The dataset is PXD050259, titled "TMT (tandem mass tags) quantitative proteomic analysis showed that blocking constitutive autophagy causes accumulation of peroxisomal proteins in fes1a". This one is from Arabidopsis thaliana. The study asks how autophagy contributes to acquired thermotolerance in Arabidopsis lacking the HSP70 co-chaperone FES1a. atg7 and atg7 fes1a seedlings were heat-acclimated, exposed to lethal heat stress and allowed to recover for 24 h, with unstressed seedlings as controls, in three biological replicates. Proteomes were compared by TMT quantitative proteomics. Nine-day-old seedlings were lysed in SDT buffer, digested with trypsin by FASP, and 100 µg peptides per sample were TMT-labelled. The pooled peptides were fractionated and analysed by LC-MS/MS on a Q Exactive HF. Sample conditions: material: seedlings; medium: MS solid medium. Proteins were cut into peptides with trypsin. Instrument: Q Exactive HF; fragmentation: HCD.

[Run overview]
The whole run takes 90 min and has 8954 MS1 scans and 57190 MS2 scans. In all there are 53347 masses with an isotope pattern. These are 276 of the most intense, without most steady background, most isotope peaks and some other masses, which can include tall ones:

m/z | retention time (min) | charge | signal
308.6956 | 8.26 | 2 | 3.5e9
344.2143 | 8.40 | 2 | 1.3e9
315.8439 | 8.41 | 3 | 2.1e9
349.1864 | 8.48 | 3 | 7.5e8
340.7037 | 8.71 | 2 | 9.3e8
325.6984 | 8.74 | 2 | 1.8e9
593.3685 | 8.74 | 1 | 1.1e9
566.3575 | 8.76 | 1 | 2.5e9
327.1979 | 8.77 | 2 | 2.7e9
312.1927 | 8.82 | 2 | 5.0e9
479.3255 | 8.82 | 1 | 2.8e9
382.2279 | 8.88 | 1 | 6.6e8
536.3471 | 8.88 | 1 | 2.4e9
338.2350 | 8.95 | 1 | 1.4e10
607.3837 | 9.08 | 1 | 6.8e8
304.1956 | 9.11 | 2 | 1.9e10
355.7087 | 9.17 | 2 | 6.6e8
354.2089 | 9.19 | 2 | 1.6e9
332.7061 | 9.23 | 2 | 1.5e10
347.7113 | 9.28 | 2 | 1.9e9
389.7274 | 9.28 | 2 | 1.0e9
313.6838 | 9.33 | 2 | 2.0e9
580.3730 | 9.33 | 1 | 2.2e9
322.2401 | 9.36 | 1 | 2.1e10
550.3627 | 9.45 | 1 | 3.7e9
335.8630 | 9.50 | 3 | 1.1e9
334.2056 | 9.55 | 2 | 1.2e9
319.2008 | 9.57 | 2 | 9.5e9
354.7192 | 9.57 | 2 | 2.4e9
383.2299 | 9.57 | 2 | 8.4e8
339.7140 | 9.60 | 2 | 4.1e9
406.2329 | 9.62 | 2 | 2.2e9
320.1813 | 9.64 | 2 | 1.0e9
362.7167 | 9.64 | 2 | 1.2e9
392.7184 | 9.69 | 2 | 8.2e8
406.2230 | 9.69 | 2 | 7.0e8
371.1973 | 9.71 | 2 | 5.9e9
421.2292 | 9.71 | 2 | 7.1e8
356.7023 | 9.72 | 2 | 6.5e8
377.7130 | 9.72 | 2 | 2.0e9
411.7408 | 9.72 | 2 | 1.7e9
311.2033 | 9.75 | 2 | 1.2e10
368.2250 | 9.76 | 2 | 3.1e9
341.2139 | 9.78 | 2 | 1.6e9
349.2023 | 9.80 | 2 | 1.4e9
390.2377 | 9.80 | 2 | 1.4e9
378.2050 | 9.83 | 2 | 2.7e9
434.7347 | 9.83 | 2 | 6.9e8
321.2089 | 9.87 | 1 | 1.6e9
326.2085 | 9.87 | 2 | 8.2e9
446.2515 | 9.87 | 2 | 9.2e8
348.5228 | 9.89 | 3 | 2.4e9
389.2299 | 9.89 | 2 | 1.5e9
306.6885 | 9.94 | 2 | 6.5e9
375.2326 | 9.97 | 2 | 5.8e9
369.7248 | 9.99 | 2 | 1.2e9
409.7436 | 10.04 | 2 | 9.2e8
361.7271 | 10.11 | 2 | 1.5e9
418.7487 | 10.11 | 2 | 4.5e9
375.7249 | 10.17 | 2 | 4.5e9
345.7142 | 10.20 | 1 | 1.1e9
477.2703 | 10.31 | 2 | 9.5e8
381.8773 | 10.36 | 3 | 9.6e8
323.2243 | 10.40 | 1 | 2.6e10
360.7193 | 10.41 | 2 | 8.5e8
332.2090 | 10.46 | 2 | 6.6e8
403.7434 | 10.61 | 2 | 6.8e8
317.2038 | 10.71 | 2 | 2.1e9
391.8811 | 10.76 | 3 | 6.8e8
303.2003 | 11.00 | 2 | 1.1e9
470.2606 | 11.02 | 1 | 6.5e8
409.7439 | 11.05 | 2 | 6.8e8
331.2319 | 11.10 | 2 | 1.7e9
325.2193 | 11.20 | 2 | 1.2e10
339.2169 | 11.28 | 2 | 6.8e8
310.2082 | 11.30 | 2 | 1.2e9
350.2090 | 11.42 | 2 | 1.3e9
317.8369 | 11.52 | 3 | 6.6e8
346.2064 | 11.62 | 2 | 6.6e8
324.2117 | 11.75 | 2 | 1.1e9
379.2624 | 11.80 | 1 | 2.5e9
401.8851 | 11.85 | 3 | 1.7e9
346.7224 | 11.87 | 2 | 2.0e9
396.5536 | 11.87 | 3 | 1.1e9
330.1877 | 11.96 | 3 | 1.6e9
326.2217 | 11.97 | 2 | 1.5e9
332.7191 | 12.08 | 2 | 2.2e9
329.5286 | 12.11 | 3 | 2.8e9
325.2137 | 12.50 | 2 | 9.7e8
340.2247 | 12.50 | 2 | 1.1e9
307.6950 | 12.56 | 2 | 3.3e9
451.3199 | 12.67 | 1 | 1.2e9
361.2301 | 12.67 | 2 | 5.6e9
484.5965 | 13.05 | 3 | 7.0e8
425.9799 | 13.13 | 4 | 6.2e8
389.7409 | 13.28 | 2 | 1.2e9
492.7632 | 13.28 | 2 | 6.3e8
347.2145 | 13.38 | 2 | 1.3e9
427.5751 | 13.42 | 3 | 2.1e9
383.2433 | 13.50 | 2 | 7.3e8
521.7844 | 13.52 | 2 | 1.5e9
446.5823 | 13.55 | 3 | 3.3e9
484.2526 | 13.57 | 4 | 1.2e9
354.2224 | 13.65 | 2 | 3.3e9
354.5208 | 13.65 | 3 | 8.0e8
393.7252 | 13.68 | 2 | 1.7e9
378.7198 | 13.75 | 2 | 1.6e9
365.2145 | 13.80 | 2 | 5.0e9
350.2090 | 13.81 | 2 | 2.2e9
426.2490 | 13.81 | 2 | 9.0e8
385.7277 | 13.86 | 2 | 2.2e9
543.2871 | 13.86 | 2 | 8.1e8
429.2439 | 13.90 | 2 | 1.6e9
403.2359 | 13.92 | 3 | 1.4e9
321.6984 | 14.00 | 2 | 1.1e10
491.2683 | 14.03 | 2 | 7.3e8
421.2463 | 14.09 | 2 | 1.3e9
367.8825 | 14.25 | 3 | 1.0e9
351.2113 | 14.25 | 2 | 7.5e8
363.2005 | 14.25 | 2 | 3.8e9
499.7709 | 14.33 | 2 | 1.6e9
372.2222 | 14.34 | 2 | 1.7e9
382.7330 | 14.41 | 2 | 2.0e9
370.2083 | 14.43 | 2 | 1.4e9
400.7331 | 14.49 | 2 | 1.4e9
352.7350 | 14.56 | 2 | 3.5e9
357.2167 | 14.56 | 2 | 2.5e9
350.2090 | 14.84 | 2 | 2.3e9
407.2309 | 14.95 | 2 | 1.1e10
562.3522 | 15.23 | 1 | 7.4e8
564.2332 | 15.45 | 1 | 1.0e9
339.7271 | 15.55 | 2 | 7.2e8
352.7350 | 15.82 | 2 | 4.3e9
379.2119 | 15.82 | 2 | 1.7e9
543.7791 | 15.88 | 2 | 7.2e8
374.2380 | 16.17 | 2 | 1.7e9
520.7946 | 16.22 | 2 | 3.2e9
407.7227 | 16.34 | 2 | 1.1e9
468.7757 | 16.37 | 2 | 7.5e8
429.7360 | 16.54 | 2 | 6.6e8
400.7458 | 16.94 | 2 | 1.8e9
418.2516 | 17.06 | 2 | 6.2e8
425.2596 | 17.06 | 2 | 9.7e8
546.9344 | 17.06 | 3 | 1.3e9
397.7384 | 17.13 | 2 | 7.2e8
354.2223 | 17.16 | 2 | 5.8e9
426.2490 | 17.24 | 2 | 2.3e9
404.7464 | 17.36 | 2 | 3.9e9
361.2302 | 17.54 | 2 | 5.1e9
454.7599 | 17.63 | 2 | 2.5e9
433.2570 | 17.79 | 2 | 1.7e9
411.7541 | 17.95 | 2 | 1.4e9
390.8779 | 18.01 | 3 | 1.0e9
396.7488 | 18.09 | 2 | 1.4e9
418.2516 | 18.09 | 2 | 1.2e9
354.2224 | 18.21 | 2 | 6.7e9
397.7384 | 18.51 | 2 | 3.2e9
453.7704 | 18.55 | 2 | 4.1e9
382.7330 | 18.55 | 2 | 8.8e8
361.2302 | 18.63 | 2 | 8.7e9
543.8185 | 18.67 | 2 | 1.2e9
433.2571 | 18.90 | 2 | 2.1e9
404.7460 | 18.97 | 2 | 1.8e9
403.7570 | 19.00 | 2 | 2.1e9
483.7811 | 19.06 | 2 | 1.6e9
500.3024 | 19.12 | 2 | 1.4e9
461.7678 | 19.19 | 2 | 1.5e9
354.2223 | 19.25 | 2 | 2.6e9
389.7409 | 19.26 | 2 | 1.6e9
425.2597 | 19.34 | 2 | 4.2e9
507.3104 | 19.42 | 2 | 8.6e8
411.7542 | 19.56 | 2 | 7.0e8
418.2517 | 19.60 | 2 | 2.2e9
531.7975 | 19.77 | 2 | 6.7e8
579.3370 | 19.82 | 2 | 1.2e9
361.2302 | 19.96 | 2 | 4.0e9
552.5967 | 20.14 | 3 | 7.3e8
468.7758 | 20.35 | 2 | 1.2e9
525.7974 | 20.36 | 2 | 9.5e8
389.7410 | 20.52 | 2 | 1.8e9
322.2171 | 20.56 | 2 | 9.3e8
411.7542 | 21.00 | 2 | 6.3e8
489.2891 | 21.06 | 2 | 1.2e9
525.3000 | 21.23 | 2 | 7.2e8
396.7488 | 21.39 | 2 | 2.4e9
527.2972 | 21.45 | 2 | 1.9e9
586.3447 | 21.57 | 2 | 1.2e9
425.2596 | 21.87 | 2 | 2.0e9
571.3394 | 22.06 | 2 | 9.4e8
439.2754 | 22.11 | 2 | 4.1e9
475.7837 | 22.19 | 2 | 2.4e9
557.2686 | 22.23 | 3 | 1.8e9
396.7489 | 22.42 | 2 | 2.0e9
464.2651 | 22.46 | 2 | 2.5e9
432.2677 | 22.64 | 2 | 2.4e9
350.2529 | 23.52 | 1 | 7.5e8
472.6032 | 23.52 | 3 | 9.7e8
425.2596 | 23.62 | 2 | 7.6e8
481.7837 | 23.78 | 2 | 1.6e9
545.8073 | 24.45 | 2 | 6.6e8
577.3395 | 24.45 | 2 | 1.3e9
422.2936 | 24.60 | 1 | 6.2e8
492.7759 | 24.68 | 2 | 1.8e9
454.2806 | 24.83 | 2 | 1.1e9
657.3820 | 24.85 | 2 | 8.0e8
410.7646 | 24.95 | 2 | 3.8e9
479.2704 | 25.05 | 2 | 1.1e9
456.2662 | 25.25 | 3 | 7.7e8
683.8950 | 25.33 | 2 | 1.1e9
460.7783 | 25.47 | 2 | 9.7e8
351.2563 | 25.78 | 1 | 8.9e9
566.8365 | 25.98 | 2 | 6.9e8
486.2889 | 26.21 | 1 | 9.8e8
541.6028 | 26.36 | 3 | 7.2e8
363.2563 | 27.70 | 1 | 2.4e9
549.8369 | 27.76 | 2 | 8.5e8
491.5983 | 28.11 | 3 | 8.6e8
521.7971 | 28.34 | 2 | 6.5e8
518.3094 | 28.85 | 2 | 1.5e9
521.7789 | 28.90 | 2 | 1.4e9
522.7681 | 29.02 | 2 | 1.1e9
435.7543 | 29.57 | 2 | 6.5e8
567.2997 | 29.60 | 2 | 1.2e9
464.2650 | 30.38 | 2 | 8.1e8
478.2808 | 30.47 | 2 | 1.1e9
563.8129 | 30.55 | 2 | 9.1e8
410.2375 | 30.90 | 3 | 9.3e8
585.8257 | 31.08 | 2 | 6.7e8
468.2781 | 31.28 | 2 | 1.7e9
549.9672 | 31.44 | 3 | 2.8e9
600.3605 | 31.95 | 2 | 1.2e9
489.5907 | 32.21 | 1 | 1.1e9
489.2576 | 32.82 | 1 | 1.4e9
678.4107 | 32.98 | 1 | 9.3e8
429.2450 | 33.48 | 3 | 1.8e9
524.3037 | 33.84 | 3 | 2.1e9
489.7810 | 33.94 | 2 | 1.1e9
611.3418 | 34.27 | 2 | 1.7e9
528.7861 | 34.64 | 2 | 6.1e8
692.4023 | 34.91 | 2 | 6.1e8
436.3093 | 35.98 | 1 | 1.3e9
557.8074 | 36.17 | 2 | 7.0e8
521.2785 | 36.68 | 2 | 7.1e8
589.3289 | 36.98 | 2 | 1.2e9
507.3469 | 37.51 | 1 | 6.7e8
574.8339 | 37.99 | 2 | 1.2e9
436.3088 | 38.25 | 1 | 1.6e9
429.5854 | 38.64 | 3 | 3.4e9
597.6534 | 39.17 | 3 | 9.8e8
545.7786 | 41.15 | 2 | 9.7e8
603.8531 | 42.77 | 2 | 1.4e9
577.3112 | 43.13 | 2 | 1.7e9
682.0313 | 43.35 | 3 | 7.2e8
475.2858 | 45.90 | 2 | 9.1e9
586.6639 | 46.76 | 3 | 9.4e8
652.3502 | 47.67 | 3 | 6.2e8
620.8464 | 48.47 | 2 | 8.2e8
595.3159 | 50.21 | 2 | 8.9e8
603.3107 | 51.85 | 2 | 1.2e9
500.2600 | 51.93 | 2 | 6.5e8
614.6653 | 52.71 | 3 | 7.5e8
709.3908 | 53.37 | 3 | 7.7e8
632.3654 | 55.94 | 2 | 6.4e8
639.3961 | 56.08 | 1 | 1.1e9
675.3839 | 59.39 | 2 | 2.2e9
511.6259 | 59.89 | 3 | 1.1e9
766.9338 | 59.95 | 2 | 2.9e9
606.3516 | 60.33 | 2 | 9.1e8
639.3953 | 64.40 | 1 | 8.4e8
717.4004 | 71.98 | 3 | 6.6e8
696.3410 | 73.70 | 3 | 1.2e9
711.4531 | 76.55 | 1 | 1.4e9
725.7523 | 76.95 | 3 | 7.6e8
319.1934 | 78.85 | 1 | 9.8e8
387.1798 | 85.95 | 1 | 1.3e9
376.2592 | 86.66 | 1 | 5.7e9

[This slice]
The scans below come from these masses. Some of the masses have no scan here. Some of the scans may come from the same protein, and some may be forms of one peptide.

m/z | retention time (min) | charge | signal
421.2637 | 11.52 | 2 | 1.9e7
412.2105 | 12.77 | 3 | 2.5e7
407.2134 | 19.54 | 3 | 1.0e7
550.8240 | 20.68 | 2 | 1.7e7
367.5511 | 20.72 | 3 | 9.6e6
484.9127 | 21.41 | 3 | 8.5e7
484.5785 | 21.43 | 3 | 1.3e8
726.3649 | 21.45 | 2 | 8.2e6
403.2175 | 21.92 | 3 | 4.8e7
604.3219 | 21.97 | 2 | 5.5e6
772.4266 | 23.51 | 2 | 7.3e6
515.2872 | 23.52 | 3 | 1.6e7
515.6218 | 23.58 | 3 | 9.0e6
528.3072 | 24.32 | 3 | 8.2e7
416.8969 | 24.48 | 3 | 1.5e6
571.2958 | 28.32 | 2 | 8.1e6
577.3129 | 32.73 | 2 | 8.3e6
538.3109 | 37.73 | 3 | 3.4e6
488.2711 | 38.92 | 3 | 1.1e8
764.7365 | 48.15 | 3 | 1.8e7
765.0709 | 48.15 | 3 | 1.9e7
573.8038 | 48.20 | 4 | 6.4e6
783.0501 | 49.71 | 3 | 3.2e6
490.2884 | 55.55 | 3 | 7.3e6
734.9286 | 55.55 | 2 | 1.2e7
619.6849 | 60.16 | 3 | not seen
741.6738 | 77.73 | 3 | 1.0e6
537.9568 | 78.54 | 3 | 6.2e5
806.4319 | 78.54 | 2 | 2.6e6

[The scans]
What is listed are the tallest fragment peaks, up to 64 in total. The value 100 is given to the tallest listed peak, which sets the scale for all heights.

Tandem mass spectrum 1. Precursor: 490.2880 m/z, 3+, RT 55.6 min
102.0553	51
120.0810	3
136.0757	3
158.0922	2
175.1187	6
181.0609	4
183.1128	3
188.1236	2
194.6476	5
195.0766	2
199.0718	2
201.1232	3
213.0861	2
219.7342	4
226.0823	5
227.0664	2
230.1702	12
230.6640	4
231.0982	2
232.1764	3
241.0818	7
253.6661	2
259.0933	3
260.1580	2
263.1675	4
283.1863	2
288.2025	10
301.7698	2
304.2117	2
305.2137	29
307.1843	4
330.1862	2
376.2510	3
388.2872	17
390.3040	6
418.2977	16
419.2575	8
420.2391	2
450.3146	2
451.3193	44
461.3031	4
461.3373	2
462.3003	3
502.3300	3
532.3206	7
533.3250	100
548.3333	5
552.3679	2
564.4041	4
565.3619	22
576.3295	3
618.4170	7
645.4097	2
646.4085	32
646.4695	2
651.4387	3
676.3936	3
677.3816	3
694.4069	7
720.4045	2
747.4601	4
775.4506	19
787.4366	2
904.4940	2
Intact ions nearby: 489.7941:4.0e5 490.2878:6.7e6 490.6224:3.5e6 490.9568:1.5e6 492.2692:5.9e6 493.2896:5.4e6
Peptide candidates:
  (+304.21)-LDLEENK(+304.21) (95%)
From: Small ribosomal subunit protein eS4z (RPS4A, Q93VH9) (or a close relative)
Explained peaks: 102.0553 [immonium E], 231.0982 [internal EE-CO], 241.0818 [internal EE-H2O], 259.0933 [internal EE], 283.1863 [y2 2+], 305.2137 [cleaved tag], 390.3040 [a1], 418.2977 [b1], 451.3193 [y1], 533.3250 [b2], 548.3333 [y2-NH3], 565.3619 [y2], 618.4170 [a3], 646.4085 [b3], 676.3936 [y3-H2O], 677.3816 [y3-NH3], 694.4069 [y3], 747.4601 [a4], 775.4506 [b4], 904.4940 [b5]

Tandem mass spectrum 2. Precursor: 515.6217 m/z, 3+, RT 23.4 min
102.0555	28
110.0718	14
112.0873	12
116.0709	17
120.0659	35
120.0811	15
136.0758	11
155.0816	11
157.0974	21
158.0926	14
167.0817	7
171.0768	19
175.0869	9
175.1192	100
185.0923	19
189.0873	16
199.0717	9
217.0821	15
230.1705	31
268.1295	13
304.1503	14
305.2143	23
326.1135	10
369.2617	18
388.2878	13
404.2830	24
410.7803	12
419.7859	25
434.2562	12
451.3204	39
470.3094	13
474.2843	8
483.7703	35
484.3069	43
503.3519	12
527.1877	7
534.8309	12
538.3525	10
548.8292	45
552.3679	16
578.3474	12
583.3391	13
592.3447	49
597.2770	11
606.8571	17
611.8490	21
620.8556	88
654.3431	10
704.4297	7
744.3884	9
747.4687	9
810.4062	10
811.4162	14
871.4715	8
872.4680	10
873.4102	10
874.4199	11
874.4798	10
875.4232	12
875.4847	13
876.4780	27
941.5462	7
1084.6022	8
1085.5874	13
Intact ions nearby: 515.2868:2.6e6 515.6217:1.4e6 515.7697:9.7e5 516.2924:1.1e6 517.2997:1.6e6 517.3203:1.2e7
Peptide candidates:
  (+304.21)-K(+304.21)TEESGPST picked at isotope +1 (99%)
From: Ran-binding protein 1 homolog a (RANBP1A, Q9LMK7)
Explained peaks: 102.0555 [y1-H2O], 120.0659 [y1], 189.0873 [y2-H2O], 304.1503 [y3], 305.2143 [cleaved tag], 369.2617 [b1 2+], 410.7803 [b2-H2O 2+], 419.7859 [b2 2+], 484.3069 [b3 2+], 548.8292 [b4 2+], 583.3391 [b5-H2O 2+], 592.3447 [b5 2+], 611.8490 [b6-H2O 2+], 620.8556 [b6 2+]

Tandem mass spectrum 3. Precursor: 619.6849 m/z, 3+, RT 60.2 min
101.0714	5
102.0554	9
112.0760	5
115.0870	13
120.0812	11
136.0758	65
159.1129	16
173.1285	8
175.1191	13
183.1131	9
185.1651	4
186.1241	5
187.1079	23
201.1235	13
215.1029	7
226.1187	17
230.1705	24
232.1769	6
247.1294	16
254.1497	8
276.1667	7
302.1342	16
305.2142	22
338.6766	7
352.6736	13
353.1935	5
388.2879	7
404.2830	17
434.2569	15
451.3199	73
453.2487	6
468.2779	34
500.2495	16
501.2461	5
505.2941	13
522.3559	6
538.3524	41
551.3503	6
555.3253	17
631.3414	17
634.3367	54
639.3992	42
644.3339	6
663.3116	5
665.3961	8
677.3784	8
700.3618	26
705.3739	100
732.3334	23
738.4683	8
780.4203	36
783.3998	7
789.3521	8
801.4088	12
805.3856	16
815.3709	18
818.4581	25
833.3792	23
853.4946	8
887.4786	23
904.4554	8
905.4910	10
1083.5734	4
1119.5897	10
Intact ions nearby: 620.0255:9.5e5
Peptide candidates:
  (+304.21)-EAEAISVDVTSK(+304.21) (99%)
From: Protein TIC110, chloroplastic (TIC110, Q8LPR9)
Explained peaks: 102.0554 [immonium E], 159.1129 [internal SV-CO], 173.1285 [internal IS-CO], 183.1131 [internal IS-H2O], 187.1079 [internal SV], 201.1235 [internal IS], 215.1029 [internal VD], 302.1342 [internal SVD], 305.2142 [cleaved tag], 434.2569 [b1], 451.3199 [y1], 505.2941 [b2], 538.3524 [y2], 634.3367 [b3], 639.3992 [y3], 677.3784 [a4], 705.3739 [b4], 738.4683 [y4], 818.4581 [b5], 853.4946 [y5], 887.4786 [b6-H2O], 905.4910 [b6], 1119.5897 [b8]

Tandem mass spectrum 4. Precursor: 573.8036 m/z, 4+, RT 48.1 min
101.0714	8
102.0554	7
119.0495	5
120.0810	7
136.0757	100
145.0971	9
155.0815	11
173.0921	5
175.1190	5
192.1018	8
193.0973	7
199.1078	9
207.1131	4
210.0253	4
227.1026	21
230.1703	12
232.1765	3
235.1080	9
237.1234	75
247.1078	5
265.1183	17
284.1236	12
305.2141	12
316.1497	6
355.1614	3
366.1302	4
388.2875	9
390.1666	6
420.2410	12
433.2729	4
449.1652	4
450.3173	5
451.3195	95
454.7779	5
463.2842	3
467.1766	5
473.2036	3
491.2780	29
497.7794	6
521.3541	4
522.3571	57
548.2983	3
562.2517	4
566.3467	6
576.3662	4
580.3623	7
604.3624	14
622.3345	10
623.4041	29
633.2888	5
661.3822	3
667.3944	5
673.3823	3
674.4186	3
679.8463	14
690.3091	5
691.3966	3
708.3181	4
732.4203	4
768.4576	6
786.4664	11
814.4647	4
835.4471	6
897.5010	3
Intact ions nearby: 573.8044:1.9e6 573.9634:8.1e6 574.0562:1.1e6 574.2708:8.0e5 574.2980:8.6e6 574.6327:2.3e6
Peptide candidates:
  (+304.21)-DAISSGVDGYDAETRK(+304.21) (99%)
From: Protein TIC110, chloroplastic (TIC110, Q8LPR9)
Explained peaks: 102.0554 [immonium E], 136.0757 [immonium Y], 305.2141 [cleaved tag], 420.2410 [b1], 451.3195 [y1], 454.7779 [y5 2+], 463.2842 [a2], 491.2780 [b2], 576.3662 [a3], 604.3624 [b3], 622.3345 [y8 2+], 673.3823 [b4-H2O], 679.8463 [y9 2+], 691.3966 [b4], 835.4471 [b6]

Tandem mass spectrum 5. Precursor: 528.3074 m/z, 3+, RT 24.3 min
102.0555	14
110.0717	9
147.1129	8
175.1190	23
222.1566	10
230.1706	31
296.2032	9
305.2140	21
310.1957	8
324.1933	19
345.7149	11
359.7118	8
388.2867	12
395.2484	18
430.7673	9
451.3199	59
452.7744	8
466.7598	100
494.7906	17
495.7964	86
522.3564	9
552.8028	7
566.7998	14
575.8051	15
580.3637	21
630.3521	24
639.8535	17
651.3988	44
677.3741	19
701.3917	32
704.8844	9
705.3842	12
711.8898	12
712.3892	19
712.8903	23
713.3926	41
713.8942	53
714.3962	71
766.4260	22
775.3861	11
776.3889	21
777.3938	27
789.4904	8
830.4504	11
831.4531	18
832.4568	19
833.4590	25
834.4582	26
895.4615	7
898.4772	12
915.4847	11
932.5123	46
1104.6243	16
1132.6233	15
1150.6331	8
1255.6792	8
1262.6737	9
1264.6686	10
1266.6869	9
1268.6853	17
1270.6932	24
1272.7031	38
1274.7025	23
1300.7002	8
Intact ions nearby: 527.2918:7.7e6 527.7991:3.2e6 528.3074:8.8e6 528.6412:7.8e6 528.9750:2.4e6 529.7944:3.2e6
Peptide candidates:
  (+304.21)-RGEAVDAEK(+304.21) (99%)
From: Alpha-mannosidase At3g26720 (At3g26720, P94078)
Explained peaks: 102.0555 [immonium E], 305.2140 [cleaved tag], 324.1933 [b3 2+], 359.7118 [b4 2+], 451.3199 [y1], 466.7598 [b6 2+], 566.7998 [b8 2+], 580.3637 [y2], 630.3521 [b3-NH3], 651.3988 [y3], 701.3917 [b4-NH3], 766.4260 [y4], 915.4847 [b6-NH3], 932.5123 [b6]

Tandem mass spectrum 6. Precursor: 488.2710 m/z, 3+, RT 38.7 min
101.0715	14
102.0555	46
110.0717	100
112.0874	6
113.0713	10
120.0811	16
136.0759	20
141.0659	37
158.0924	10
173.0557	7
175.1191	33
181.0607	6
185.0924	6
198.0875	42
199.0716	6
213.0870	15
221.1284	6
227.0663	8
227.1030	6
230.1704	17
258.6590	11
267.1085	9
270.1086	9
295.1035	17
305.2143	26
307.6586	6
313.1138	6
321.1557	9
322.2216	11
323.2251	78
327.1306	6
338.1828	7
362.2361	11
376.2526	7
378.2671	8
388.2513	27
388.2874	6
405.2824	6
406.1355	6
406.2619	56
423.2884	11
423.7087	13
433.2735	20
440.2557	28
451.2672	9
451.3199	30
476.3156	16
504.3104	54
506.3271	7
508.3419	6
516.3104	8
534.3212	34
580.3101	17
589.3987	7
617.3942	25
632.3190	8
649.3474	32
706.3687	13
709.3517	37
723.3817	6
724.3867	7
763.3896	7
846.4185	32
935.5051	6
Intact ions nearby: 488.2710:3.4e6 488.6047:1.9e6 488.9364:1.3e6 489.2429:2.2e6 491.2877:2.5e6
Peptide candidates:
  (+304.21)-AGAIHEEIYR (99%)
From: Protein TIC110, chloroplastic (TIC110, Q8LPR9)
Explained peaks: 102.0555 [immonium E], 110.0717 [immonium H], 112.0874 [immonium R-NH3], 136.0759 [immonium Y], 158.0924 [y1-NH3], 175.1191 [y1], 305.2143 [cleaved tag], 321.1557 [y2-NH3], 338.1828 [y2], 376.2526 [b1], 405.2824 [a2], 423.7087 [y6 2+], 433.2735 [b2], 451.2672 [y3], 476.3156 [a3], 504.3104 [b3], 580.3101 [y4], 589.3987 [a4], 617.3942 [b4], 709.3517 [y5], 846.4185 [y6]

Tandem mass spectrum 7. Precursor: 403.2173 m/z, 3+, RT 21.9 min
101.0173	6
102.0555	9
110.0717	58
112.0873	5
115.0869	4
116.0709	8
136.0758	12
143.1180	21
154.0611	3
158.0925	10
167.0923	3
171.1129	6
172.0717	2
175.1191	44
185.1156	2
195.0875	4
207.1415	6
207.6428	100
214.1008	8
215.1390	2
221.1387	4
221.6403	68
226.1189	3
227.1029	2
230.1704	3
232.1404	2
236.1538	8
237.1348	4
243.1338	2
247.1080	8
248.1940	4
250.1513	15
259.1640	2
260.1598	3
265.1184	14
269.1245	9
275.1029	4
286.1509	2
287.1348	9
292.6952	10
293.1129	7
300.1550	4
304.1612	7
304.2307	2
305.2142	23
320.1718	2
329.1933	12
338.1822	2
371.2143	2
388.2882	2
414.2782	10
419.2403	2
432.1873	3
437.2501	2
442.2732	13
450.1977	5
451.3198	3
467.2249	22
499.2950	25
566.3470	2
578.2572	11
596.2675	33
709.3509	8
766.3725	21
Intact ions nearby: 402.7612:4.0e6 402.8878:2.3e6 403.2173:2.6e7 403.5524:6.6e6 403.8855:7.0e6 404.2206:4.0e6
Peptide candidates:
  (+304.21)-HGIEYER (99%)
From: hypothetical protein (AT9943_LOCUS3214, A0A7G2E0W2)
Explained peaks: 102.0555 [immonium E], 110.0717 [immonium H], 112.0873 [immonium R-NH3], 136.0758 [immonium Y], 143.1180 [internal GI-CO], 158.0925 [y1-NH3], 171.1129 [internal GI], 175.1191 [y1], 215.1390 [internal IE-CO], 221.6403 [b1 2+], 243.1338 [internal IE], 250.1513 [b2 2+], 265.1184 [internal EY-CO], 275.1029 [internal EY-H2O], 286.1509 [y2-H2O], 287.1348 [y2-NH3], 293.1129 [internal EY], 300.1550 [internal GIE], 304.1612 [y2], 305.2142 [cleaved tag], 371.2143 [b4 2+], 414.2782 [a1], 442.2732 [b1], 450.1977 [y3-NH3], 467.2249 [y3], 499.2950 [b2], 578.2572 [y4-H2O], 596.2675 [y4], 709.3509 [y5], 766.3725 [y6]

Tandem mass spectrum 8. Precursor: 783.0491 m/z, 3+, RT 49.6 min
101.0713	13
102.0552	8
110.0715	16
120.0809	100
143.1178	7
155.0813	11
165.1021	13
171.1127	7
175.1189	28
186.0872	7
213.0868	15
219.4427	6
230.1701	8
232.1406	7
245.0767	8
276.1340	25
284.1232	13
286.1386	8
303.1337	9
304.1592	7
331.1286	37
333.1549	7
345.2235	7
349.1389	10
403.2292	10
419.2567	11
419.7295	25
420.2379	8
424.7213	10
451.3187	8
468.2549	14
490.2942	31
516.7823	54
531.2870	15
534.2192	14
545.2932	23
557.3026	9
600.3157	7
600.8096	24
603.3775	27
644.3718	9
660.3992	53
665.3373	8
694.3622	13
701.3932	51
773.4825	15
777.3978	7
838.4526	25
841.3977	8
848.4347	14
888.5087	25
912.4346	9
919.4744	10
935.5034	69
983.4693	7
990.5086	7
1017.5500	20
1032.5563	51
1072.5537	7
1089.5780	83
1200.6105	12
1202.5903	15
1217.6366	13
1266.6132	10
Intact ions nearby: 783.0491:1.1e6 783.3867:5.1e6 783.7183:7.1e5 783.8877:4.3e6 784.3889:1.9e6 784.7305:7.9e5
Peptide candidates:
  (+304.21)-NALGIDEPDAAAM(+15.99)HM(+15.99)EIGR (99%)
From: Protein TIC110, chloroplastic (TIC110, Q8LPR9)
Explained peaks: 102.0552 [immonium E], 110.0715 [immonium H], 175.1189 [y1], 232.1406 [y2], 345.2235 [y3], 419.2567 [b1], 490.2942 [b2], 557.3026 [y5-CH4SO], 603.3775 [b3], 660.3992 [b4], 694.3622 [y6-CH4SO], 773.4825 [b5], 841.3977 [y7-CH4SO], 888.5087 [b6], 912.4346 [y8-CH4SO], 983.4693 [y9-CH4SO], 1017.5500 [b7]

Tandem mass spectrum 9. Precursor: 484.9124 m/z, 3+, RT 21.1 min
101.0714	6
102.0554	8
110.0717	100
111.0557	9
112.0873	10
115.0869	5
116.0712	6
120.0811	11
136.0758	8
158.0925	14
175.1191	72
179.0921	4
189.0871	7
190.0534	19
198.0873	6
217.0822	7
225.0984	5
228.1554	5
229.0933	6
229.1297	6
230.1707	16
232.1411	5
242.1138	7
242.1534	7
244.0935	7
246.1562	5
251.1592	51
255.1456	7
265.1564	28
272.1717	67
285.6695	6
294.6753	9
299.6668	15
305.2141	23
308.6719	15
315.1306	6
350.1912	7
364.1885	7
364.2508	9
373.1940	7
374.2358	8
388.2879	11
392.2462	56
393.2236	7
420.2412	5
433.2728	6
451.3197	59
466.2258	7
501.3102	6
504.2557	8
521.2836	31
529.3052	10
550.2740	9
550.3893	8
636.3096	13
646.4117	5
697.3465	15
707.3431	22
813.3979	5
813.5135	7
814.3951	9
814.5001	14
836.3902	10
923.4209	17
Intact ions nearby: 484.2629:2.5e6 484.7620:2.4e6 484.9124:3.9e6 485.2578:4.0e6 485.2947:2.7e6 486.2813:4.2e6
Peptide candidates:
  (+304.21)-SHSEADQFAR picked at isotope +1 (99%)
From: Protein TIC110, chloroplastic (TIC110, Q8LPR9)
Explained peaks: 101.0714 [immonium Q], 102.0554 [immonium E], 110.0717 [immonium H], 112.0873 [immonium R-NH3], 120.0811 [immonium F], 158.0925 [y1-NH3], 175.1191 [y1], 189.0871 [internal SE-CO], 217.0822 [internal SE], 225.0984 [internal HS], 229.1297 [y2-NH3], 244.0935 [internal DQ], 246.1562 [y2], 265.1564 [b2 2+], 299.6668 [b3-H2O 2+], 305.2141 [cleaved tag], 308.6719 [b3 2+], 315.1306 [internal ADQ], 364.1885 [b4-H2O 2+], 364.2508 [a1], 373.1940 [b4 2+], 392.2462 [b1], 393.2236 [y3], 466.2258 [b6 2+], 501.3102 [a2], 504.2557 [y4-NH3], 521.2836 [y4], 529.3052 [b2], 636.3096 [y5], 707.3431 [y6], 836.3902 [y7], 923.4209 [y8]

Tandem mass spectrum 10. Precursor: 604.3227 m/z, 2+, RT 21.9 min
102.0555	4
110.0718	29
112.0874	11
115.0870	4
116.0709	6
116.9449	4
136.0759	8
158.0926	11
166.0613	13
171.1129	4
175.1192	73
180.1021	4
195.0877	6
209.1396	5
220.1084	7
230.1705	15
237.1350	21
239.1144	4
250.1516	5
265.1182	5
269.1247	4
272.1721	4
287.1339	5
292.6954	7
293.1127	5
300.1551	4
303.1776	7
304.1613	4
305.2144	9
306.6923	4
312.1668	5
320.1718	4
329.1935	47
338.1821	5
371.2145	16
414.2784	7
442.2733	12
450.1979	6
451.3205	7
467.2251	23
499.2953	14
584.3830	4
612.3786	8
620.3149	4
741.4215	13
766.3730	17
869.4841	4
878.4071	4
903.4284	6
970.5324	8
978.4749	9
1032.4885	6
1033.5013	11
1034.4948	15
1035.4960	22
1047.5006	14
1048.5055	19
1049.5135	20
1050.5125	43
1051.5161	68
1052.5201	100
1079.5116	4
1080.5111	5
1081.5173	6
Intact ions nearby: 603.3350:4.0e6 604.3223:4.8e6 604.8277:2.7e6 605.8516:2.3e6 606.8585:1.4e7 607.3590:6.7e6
Same neutral mass as scan 7, at another charge and at about the same time. The peaks in common include scan 7's b1, b2, b4 2+, y1, y2, y3 and y6.
Peptide candidates:
  (+304.21)-HGIEYER (99%)
From: hypothetical protein (AT9943_LOCUS3214, A0A7G2E0W2)
Explained peaks: 102.0555 [immonium E], 110.0718 [immonium H], 112.0874 [immonium R-NH3], 136.0759 [immonium Y], 158.0926 [y1-NH3], 175.1192 [y1], 287.1339 [y2-NH3], 300.1551 [internal GIE], 304.1613 [y2], 305.2144 [cleaved tag], 371.2145 [b4 2+], 414.2784 [a1], 442.2733 [b1], 450.1979 [y3-NH3], 467.2251 [y3], 499.2953 [b2], 584.3830 [a3], 612.3786 [b3], 741.4215 [b4], 766.3730 [y6]

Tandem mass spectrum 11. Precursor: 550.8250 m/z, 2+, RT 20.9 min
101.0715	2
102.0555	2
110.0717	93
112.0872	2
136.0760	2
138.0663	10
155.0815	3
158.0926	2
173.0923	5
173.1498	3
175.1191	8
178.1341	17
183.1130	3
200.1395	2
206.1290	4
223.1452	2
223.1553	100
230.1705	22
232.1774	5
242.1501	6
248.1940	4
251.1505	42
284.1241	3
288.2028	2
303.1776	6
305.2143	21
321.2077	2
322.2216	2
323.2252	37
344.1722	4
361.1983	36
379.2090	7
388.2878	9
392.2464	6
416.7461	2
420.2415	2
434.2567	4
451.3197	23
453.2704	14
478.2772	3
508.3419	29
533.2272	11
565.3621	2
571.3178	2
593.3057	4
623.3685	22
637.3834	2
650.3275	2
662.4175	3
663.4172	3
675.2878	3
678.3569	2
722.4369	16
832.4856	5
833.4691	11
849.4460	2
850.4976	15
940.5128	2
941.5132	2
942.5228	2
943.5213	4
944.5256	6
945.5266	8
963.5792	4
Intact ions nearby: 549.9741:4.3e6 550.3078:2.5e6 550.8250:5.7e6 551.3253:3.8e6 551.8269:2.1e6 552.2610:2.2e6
Peptide candidates:
  HIQVDGK(+304.21) (99%)
From: Small ribosomal subunit protein eS4z (RPS4A, Q93VH9) (or a close relative)
Explained peaks: 101.0715 [immonium Q], 110.0717 [immonium H], 223.1553 [a2], 242.1501 [internal IQ], 251.1505 [b2], 305.2143 [cleaved tag], 361.1983 [b3-H2O], 379.2090 [b3], 416.7461 [y5-H2O 2+], 451.3197 [y1], 478.2772 [b4], 508.3419 [y2], 593.3057 [b5], 623.3685 [y3], 650.3275 [b6], 722.4369 [y4], 832.4856 [y5-H2O], 833.4691 [y5-NH3], 850.4976 [y5], 963.5792 [y6]

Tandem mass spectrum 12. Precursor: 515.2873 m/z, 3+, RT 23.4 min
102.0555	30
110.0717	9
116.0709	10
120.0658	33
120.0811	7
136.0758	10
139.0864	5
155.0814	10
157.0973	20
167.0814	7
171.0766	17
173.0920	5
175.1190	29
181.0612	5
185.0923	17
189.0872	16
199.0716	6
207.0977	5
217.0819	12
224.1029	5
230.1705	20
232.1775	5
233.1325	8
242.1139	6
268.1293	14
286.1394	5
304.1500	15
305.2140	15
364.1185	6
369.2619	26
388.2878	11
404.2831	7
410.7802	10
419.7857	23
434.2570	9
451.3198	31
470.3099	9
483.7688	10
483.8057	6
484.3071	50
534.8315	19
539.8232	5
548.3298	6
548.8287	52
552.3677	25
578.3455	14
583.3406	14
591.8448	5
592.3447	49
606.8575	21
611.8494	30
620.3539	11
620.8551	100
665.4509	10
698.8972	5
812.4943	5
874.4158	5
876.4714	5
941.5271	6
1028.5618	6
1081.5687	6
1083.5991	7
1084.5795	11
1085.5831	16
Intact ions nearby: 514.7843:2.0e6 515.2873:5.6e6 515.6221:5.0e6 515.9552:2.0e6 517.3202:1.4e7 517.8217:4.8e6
Peptide candidates:
  (+304.21)-K(+304.21)TEESGPST (99%)
From: Ran-binding protein 1 homolog a (RANBP1A, Q9LMK7)
Explained peaks: 102.0555 [y1-H2O], 120.0658 [y1], 155.0814 [internal GP], 157.0973 [internal PS-CO], 167.0814 [internal PS-H2O], 185.0923 [internal PS], 189.0872 [y2-H2O], 199.0716 [internal ES-H2O], 207.0977 [y2], 217.0819 [internal ES], 224.1029 [internal SGP-H2O], 242.1139 [internal SGP], 286.1394 [y3-H2O], 304.1500 [y3], 305.2140 [cleaved tag], 369.2619 [b1 2+], 410.7802 [b2-H2O 2+], 419.7857 [b2 2+], 484.3071 [b3 2+], 539.8232 [b4-H2O 2+], 548.8287 [b4 2+], 583.3406 [b5-H2O 2+], 592.3447 [b5 2+], 611.8494 [b6-H2O 2+], 620.8551 [b6 2+]

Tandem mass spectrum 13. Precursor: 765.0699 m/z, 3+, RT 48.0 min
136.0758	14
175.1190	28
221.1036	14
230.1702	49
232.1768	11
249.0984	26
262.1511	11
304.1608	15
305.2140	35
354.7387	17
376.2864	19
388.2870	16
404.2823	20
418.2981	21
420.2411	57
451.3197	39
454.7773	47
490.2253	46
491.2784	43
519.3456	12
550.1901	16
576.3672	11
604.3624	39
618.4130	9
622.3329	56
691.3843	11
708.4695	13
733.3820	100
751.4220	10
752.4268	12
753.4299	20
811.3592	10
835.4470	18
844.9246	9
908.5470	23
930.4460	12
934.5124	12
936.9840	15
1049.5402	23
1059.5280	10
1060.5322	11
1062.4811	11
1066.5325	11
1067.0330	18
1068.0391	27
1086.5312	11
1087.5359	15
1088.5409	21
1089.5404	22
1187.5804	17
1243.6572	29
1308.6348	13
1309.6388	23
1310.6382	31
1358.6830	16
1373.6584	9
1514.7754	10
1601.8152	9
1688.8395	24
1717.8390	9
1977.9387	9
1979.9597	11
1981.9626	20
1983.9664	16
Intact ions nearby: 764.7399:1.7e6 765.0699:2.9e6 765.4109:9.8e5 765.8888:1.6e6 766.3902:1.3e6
Peptide candidates:
  (+304.21)-DAISSGVDGYDAETRK(+304.21) picked at isotope +1 (99%)
From: Protein TIC110, chloroplastic (TIC110, Q8LPR9)
Explained peaks: 136.0758 [immonium Y], 305.2140 [cleaved tag], 354.7387 [y3 2+], 420.2411 [b1], 451.3197 [y1], 454.7773 [y5 2+], 491.2784 [b2], 576.3672 [a3], 604.3624 [b3], 622.3329 [y8 2+], 708.4695 [y3], 835.4470 [b6], 844.9246 [y13 2+], 908.5470 [y5], 934.5124 [b7], 936.9840 [y15 2+], 1049.5402 [b8], 1243.6572 [y8], 1358.6830 [y9], 1514.7754 [y11], 1601.8152 [y12], 1688.8395 [y13]

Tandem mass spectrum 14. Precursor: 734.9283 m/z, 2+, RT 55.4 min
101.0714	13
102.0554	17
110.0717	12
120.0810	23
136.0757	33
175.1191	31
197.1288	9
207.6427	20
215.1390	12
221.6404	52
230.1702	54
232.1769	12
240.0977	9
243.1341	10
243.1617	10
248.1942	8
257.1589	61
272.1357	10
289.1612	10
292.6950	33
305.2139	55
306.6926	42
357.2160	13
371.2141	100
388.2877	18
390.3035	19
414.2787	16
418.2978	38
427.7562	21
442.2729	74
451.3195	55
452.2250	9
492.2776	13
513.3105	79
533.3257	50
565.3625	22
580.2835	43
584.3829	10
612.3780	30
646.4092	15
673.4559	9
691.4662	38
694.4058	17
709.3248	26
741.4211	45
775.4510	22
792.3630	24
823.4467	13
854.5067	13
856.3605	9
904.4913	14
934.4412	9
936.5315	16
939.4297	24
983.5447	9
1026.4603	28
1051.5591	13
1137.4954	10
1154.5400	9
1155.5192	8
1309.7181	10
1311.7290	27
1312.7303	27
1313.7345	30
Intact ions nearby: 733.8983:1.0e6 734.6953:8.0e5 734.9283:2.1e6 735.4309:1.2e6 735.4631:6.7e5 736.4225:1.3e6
Same neutral mass as scan 1, at another charge and at about the same time. Recurring here: that scan's b1, b2, b3, b4, b5, y1, y2 and y3.
Peptide candidates:
  (+304.21)-LDLEENK(+304.21) (95%)
From: Small ribosomal subunit protein eS4z (RPS4A, Q93VH9) (or a close relative)
Explained peaks: 102.0554 [immonium E], 305.2139 [cleaved tag], 390.3035 [a1], 418.2978 [b1], 451.3195 [y1], 533.3257 [b2], 565.3625 [y2], 646.4092 [b3], 694.4058 [y3], 775.4510 [b4], 823.4467 [y4], 904.4913 [b5], 936.5315 [y5], 1051.5591 [y6]

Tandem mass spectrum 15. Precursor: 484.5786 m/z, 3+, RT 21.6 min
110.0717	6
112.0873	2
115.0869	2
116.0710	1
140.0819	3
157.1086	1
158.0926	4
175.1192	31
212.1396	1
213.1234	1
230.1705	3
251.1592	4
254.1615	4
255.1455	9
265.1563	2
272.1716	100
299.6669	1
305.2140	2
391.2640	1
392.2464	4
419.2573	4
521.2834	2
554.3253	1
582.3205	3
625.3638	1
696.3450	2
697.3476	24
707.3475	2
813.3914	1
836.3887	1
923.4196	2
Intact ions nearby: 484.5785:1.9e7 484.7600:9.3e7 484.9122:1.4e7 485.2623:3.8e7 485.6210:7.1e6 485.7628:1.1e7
Peptide candidates:
  (+304.21)-SHSEADQFAR (99%)
From: Protein TIC110, chloroplastic (TIC110, Q8LPR9)
Explained peaks: 110.0717 [immonium H], 112.0873 [immonium R-NH3], 157.1086 [y1-H2O], 158.0926 [y1-NH3], 175.1192 [y1], 265.1563 [b2 2+], 299.6669 [b3-H2O 2+], 305.2140 [cleaved tag], 392.2464 [b1], 521.2834 [y4], 707.3475 [y6], 836.3887 [y7], 923.4196 [y8]

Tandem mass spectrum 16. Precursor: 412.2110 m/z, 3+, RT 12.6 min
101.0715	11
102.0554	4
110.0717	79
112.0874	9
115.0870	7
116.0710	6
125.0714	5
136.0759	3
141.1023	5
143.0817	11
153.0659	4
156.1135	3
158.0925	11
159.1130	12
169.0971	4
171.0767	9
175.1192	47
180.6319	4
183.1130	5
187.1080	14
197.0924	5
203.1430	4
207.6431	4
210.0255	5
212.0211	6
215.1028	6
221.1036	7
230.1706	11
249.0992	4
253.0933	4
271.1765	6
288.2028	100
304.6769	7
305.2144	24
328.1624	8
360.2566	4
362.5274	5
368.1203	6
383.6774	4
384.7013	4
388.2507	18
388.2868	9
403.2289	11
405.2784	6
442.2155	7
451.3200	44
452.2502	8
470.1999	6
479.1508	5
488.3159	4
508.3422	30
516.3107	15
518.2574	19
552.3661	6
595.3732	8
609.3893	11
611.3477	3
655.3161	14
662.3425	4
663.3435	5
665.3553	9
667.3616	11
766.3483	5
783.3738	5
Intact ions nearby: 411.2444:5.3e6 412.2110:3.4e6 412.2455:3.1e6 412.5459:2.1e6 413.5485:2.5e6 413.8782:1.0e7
Peptide candidates:
  (+304.21)-M(+15.99)QHDDIR (99%)
From: Alpha-mannosidase At3g26720 (At3g26720, P94078)
Explained peaks: 101.0715 [immonium Q], 110.0717 [immonium H], 112.0874 [immonium R-NH3], 158.0925 [y1-NH3], 175.1192 [y1], 253.0933 [internal HD], 271.1765 [y2-NH3], 288.2028 [y2], 305.2144 [cleaved tag], 328.1624 [y5 2+], 368.1203 [internal HDD], 383.6774 [y6-NH3 2+], 403.2289 [y3], 452.2502 [b1], 516.3107 [b2-CH4SO], 518.2574 [y4], 655.3161 [y5], 766.3483 [y6-NH3], 783.3738 [y6]

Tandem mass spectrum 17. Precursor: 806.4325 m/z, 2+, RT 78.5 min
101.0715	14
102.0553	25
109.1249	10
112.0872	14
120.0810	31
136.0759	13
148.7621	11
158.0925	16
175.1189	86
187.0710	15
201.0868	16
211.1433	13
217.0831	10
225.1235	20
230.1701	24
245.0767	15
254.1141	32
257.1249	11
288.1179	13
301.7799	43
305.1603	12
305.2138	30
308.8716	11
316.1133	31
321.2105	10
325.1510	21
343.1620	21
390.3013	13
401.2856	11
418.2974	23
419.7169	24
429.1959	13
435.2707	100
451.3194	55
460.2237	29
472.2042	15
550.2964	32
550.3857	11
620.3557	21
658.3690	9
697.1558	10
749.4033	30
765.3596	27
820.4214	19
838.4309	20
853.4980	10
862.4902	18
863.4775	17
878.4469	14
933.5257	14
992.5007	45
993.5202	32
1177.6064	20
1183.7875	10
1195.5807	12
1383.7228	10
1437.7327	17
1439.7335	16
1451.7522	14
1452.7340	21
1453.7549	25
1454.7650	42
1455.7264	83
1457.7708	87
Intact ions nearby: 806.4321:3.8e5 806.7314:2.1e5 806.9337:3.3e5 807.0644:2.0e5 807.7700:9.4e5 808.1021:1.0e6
Peptide candidates:
  (+304.21)-LSDELAEDLFR (99%)
From: Protein TIC110, chloroplastic (TIC110, Q8LPR9)
Explained peaks: 102.0553 [immonium E], 112.0872 [immonium R-NH3], 120.0810 [immonium F], 158.0925 [y1-NH3], 175.1189 [y1], 305.1603 [y2-NH3], 305.2138 [cleaved tag], 316.1133 [internal AED], 390.3013 [a1], 418.2974 [b1], 429.1959 [internal DELA], 435.2707 [y3], 550.2964 [y4], 620.3557 [b3], 749.4033 [b4], 862.4902 [b5], 863.4775 [y7], 933.5257 [b6], 992.5007 [y8], 1177.6064 [b8], 1437.7327 [b10]

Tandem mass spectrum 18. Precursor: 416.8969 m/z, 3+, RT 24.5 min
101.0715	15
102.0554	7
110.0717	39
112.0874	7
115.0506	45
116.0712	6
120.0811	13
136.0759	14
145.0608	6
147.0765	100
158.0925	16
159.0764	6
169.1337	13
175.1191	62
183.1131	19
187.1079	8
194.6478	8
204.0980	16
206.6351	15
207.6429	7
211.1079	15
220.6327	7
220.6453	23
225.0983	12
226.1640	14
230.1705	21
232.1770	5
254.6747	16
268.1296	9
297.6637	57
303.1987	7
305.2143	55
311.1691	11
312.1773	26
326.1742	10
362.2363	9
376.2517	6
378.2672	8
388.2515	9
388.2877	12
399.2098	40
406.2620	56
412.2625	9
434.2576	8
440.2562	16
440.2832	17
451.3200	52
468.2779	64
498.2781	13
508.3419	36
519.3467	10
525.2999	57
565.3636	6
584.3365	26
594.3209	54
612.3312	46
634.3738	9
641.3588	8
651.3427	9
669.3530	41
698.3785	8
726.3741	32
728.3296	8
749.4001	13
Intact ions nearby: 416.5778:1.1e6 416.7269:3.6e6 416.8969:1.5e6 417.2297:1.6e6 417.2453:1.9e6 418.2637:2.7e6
Peptide candidates:
  (+304.21)-TIDDVSHR picked at isotope +2 (99%)
From: Putative 1-phosphatidylinositol-3-phosphate 5-kinase FAB1D (FAB1D, Q9XID0)
Explained peaks: 110.0717 [immonium H], 112.0874 [immonium R-NH3], 158.0925 [y1-NH3], 175.1191 [y1], 305.2143 [cleaved tag], 312.1773 [y2], 378.2672 [a1], 399.2098 [y3], 406.2620 [b1], 498.2781 [y4], 519.3467 [b2], 634.3738 [b3], 728.3296 [y6], 749.4001 [b4]

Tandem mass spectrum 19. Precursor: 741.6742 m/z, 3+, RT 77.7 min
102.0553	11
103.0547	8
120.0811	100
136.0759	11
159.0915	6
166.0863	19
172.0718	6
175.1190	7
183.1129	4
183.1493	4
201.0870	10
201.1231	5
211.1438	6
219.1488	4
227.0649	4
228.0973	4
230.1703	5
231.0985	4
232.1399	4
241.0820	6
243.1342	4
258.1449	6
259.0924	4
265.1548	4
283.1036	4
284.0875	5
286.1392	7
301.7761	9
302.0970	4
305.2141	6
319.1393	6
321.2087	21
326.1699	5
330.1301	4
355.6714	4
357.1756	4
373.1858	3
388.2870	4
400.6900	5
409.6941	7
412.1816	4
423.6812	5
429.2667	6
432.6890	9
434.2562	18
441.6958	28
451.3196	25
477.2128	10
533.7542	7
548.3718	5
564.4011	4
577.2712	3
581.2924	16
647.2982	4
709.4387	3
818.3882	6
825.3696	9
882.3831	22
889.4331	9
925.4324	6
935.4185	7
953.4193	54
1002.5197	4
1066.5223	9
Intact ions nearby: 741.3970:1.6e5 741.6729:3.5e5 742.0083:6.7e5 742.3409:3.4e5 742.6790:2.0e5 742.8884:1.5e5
Peptide candidates:
  (+304.21)-EM(+15.99)EDGALSSAAEEGNFVF (90%)
From: Protein TIC110, chloroplastic (TIC110, Q8LPR9)
Explained peaks: 102.0553 [immonium E], 120.0811 [immonium F], 166.0863 [y1], 172.0718 [internal GN], 183.1129 [internal LS-H2O], 201.0870 [internal AE], 201.1231 [internal LS], 231.0985 [internal EE-CO], 241.0820 [internal EE-H2O], 259.0924 [internal EE], 265.1548 [y2], 284.0875 [internal EDG-H2O], 302.0970 [internal EDG], 305.2141 [cleaved tag], 319.1393 [internal GNF], 330.1301 [internal AEE], 357.1756 [internal DGAL], 434.2562 [b1], 581.2924 [b2], 818.3882 [b5-CH4SO], 825.3696 [b4], 882.3831 [b5], 935.4185 [b6-H2O], 953.4193 [b6]

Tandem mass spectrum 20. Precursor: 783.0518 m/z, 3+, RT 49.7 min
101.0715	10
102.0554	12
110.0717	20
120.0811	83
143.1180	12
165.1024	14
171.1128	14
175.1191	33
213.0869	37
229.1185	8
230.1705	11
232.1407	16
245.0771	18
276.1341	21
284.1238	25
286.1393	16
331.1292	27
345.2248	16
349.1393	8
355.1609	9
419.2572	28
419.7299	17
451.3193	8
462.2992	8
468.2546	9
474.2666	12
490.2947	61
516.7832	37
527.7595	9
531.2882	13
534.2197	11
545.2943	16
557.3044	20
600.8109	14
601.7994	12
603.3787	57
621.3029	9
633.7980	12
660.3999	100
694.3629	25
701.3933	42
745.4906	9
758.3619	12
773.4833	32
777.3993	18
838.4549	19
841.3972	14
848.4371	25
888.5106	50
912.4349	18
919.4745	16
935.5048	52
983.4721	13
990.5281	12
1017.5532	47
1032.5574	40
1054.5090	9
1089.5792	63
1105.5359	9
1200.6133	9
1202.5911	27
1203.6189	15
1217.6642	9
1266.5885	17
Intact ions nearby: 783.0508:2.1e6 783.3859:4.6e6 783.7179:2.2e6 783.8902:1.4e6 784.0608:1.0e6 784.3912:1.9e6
The same precursor as scan 8 and at about the same time. The peaks in common include scan 8's b3, b4, b5, b6, b7, y1, y2 and y3.
Peptide candidates:
  (+304.21)-NALGIDEPDAAAM(+15.99)HM(+15.99)EIGR (99%)
From: Protein TIC110, chloroplastic (TIC110, Q8LPR9)
Explained peaks: 102.0554 [immonium E], 110.0717 [immonium H], 175.1191 [y1], 232.1407 [y2], 284.1238 [internal PDA], 286.1393 [internal GID], 345.2248 [y3], 355.1609 [internal PDAA], 419.2572 [b1], 462.2992 [a2], 474.2666 [y4], 490.2947 [b2], 557.3044 [y5-CH4SO], 603.3787 [b3], 621.3029 [y5], 660.3999 [b4], 694.3629 [y6-CH4SO], 745.4906 [a5], 758.3619 [y6], 773.4833 [b5], 841.3972 [y7-CH4SO], 888.5106 [b6], 912.4349 [y8-CH4SO], 983.4721 [y9-CH4SO], 1017.5532 [b7], 1054.5090 [y10-CH4SO], 1266.5885 [y12-CH4SO]

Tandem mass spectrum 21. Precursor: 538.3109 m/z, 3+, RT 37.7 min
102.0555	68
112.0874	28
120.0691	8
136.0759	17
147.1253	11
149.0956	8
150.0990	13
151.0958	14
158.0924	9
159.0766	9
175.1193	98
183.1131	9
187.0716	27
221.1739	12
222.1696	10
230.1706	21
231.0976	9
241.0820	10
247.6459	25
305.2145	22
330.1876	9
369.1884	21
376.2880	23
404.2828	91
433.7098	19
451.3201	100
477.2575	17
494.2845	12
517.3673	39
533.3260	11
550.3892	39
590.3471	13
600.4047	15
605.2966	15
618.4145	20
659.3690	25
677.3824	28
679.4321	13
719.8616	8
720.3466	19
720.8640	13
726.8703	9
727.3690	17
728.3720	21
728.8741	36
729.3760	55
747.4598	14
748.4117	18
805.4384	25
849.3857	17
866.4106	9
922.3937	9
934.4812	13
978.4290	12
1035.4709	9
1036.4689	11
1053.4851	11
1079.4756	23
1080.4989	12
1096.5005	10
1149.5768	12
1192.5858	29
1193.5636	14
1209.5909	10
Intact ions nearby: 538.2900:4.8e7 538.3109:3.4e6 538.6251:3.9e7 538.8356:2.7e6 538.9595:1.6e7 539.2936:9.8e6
Peptide candidates:
  (+304.21)-VEGSAGEEVK(+304.21) (90%)
From: Alpha-mannosidase At3g26720 (At3g26720, P94078)
Explained peaks: 102.0555 [immonium E], 305.2145 [cleaved tag], 376.2880 [a1], 404.2828 [b1], 451.3201 [y1], 533.3260 [b2], 550.3892 [y2], 590.3471 [b3], 659.3690 [b4-H2O], 677.3824 [b4], 679.4321 [y3], 748.4117 [b5], 805.4384 [b6], 934.4812 [b7]
Probably co-isolated: (+304.21)-VLTEENEYRR, 3+, precursor 538.29. Ions: 175.1193 [y1], 494.2845 [y3], 517.3673 [b2], 618.4145 [b3], 747.4598 [b4], 866.4106 [y6], 1096.5005 [y8], 1209.5909 [y9]

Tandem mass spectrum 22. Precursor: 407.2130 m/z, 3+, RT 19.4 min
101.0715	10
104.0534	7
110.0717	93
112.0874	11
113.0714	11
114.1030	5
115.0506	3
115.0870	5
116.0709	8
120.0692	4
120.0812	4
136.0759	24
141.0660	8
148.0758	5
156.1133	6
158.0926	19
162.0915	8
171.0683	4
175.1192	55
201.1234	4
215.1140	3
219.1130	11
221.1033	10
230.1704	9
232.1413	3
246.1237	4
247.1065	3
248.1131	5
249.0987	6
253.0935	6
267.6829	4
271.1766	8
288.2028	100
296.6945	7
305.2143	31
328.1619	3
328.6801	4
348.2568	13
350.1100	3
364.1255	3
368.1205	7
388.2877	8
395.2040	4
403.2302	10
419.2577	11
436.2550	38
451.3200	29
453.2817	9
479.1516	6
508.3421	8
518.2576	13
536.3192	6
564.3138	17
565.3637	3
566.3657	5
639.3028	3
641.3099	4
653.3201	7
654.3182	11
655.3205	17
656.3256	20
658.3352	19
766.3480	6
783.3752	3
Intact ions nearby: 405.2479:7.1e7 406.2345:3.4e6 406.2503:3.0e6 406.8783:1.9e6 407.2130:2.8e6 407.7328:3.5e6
Peptide candidates:
  (+304.21)-MQHDDIR picked at isotope +1 (99%)
From: Alpha-mannosidase At3g26720 (At3g26720, P94078)
Explained peaks: 101.0715 [immonium Q], 104.0534 [immonium M], 110.0717 [immonium H], 112.0874 [immonium R-NH3], 158.0926 [y1-NH3], 175.1192 [y1], 253.0935 [internal HD], 271.1766 [y2-NH3], 288.2028 [y2], 305.2143 [cleaved tag], 328.1619 [y5 2+], 368.1205 [internal HDD], 403.2302 [y3], 436.2550 [b1], 518.2576 [y4], 536.3192 [a2], 564.3138 [b2], 655.3205 [y5], 656.3256 [y5 M+1], 766.3480 [y6-NH3], 783.3752 [y6]

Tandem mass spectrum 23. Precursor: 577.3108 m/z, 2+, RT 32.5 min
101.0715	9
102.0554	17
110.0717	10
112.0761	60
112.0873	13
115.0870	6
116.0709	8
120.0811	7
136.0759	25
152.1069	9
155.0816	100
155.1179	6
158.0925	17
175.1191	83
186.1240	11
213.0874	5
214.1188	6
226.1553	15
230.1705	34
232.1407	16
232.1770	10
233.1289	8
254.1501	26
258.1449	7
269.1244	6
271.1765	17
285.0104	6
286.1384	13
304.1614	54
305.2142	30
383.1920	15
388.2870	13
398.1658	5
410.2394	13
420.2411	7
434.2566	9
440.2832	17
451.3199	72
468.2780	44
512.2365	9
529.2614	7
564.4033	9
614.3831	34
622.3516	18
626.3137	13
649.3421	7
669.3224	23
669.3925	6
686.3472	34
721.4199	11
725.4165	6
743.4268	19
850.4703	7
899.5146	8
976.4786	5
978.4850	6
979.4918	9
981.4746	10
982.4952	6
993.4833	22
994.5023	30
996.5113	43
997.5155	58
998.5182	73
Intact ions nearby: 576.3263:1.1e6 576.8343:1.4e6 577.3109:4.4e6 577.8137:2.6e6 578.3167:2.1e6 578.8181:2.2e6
Peptide candidates:
  (+304.21)-YPGVEER (98%)
From: Probable choline kinase 2 (At1g74320, Q8L518)
Explained peaks: 102.0554 [immonium E], 112.0873 [immonium R-NH3], 136.0759 [immonium Y], 158.0925 [y1-NH3], 175.1191 [y1], 254.1501 [internal PGV], 286.1384 [internal GVE], 304.1614 [y2], 305.2142 [cleaved tag], 383.1920 [internal PGVE], 440.2832 [a1], 468.2780 [b1], 512.2365 [internal PGVEE], 622.3516 [b3], 669.3224 [y6-NH3], 686.3472 [y6], 721.4199 [b4], 850.4703 [b5]

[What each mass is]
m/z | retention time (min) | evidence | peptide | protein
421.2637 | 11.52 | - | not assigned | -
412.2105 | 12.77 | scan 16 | (+304.21)-M(+15.99)QHDDIR | At3g26720
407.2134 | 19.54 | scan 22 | (+304.21)-MQHDDIR picked at isotope +1 | At3g26720
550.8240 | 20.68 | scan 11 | HIQVDGK(+304.21) | RPS4A (or a close relative)
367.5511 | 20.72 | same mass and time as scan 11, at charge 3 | HIQVDGK(+304.21) | RPS4A (or a close relative)
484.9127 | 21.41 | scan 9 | (+304.21)-SHSEADQFAR picked at isotope +1 | TIC110
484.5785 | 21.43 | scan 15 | (+304.21)-SHSEADQFAR | TIC110
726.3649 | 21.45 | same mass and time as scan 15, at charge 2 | (+304.21)-SHSEADQFAR | TIC110
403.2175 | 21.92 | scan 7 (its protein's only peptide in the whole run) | (+304.21)-HGIEYER | hypothetical protein (A0A7G2E0W2) (rests on one peptide)
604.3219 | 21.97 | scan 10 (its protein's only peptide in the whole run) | (+304.21)-HGIEYER | hypothetical protein (A0A7G2E0W2) (rests on one peptide)
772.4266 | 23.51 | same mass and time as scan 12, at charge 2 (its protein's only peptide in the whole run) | (+304.21)-K(+304.21)TEESGPST | RANBP1A (rests on one peptide)
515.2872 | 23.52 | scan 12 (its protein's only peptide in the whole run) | (+304.21)-K(+304.21)TEESGPST | RANBP1A (rests on one peptide)
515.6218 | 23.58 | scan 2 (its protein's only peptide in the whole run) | (+304.21)-K(+304.21)TEESGPST picked at isotope +1 | RANBP1A (rests on one peptide)
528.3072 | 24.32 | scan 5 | (+304.21)-RGEAVDAEK(+304.21) | At3g26720
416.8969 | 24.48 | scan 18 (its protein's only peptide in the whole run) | (+304.21)-TIDDVSHR picked at isotope +2 | FAB1D (rests on one peptide)
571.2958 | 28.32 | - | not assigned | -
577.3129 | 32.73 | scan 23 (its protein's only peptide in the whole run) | (+304.21)-YPGVEER | At1g74320 (rests on one peptide)
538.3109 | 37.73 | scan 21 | (+304.21)-VEGSAGEEVK(+304.21) | At3g26720
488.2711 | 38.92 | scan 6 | (+304.21)-AGAIHEEIYR | TIC110
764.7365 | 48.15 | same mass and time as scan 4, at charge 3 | (+304.21)-DAISSGVDGYDAETRK(+304.21) | TIC110
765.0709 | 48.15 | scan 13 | (+304.21)-DAISSGVDGYDAETRK(+304.21) picked at isotope +1 | TIC110
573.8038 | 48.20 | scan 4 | (+304.21)-DAISSGVDGYDAETRK(+304.21) | TIC110
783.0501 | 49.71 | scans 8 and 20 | (+304.21)-NALGIDEPDAAAM(+15.99)HM(+15.99)EIGR | TIC110
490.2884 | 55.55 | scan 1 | (+304.21)-LDLEENK(+304.21) | RPS4A (or a close relative)
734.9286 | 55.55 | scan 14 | (+304.21)-LDLEENK(+304.21) | RPS4A (or a close relative)
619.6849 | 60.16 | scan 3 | (+304.21)-EAEAISVDVTSK(+304.21) | TIC110
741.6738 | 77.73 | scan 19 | (+304.21)-EM(+15.99)EDGALSSAAEEGNFVF | TIC110
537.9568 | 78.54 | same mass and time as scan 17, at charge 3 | (+304.21)-LSDELAEDLFR | TIC110
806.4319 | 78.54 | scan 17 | (+304.21)-LSDELAEDLFR | TIC110

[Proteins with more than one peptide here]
- Scans 1, 11 and 14: 2 peptides of Small ribosomal subunit protein eS4z (RPS4A, Q93VH9). These scans cover residues 69-75 and 162-168 of its 261 residues. Each could also come from a close relative.
- Scans 3, 4, 6, 8, 9, 13, 15, 17, 19 and 20: 7 peptides of Protein TIC110, chloroplastic (TIC110, Q8LPR9). These scans cover residues 221-239, 333-343, 393-402, 461-472, 511-520, 572-587 and 999-1016 of its 1016 residues.
- Scans 5, 16, 21 and 22: 3 peptides of Alpha-mannosidase At3g26720 (At3g26720, P94078). These scans cover residues 807-813 and 968-986 of its 1019 residues.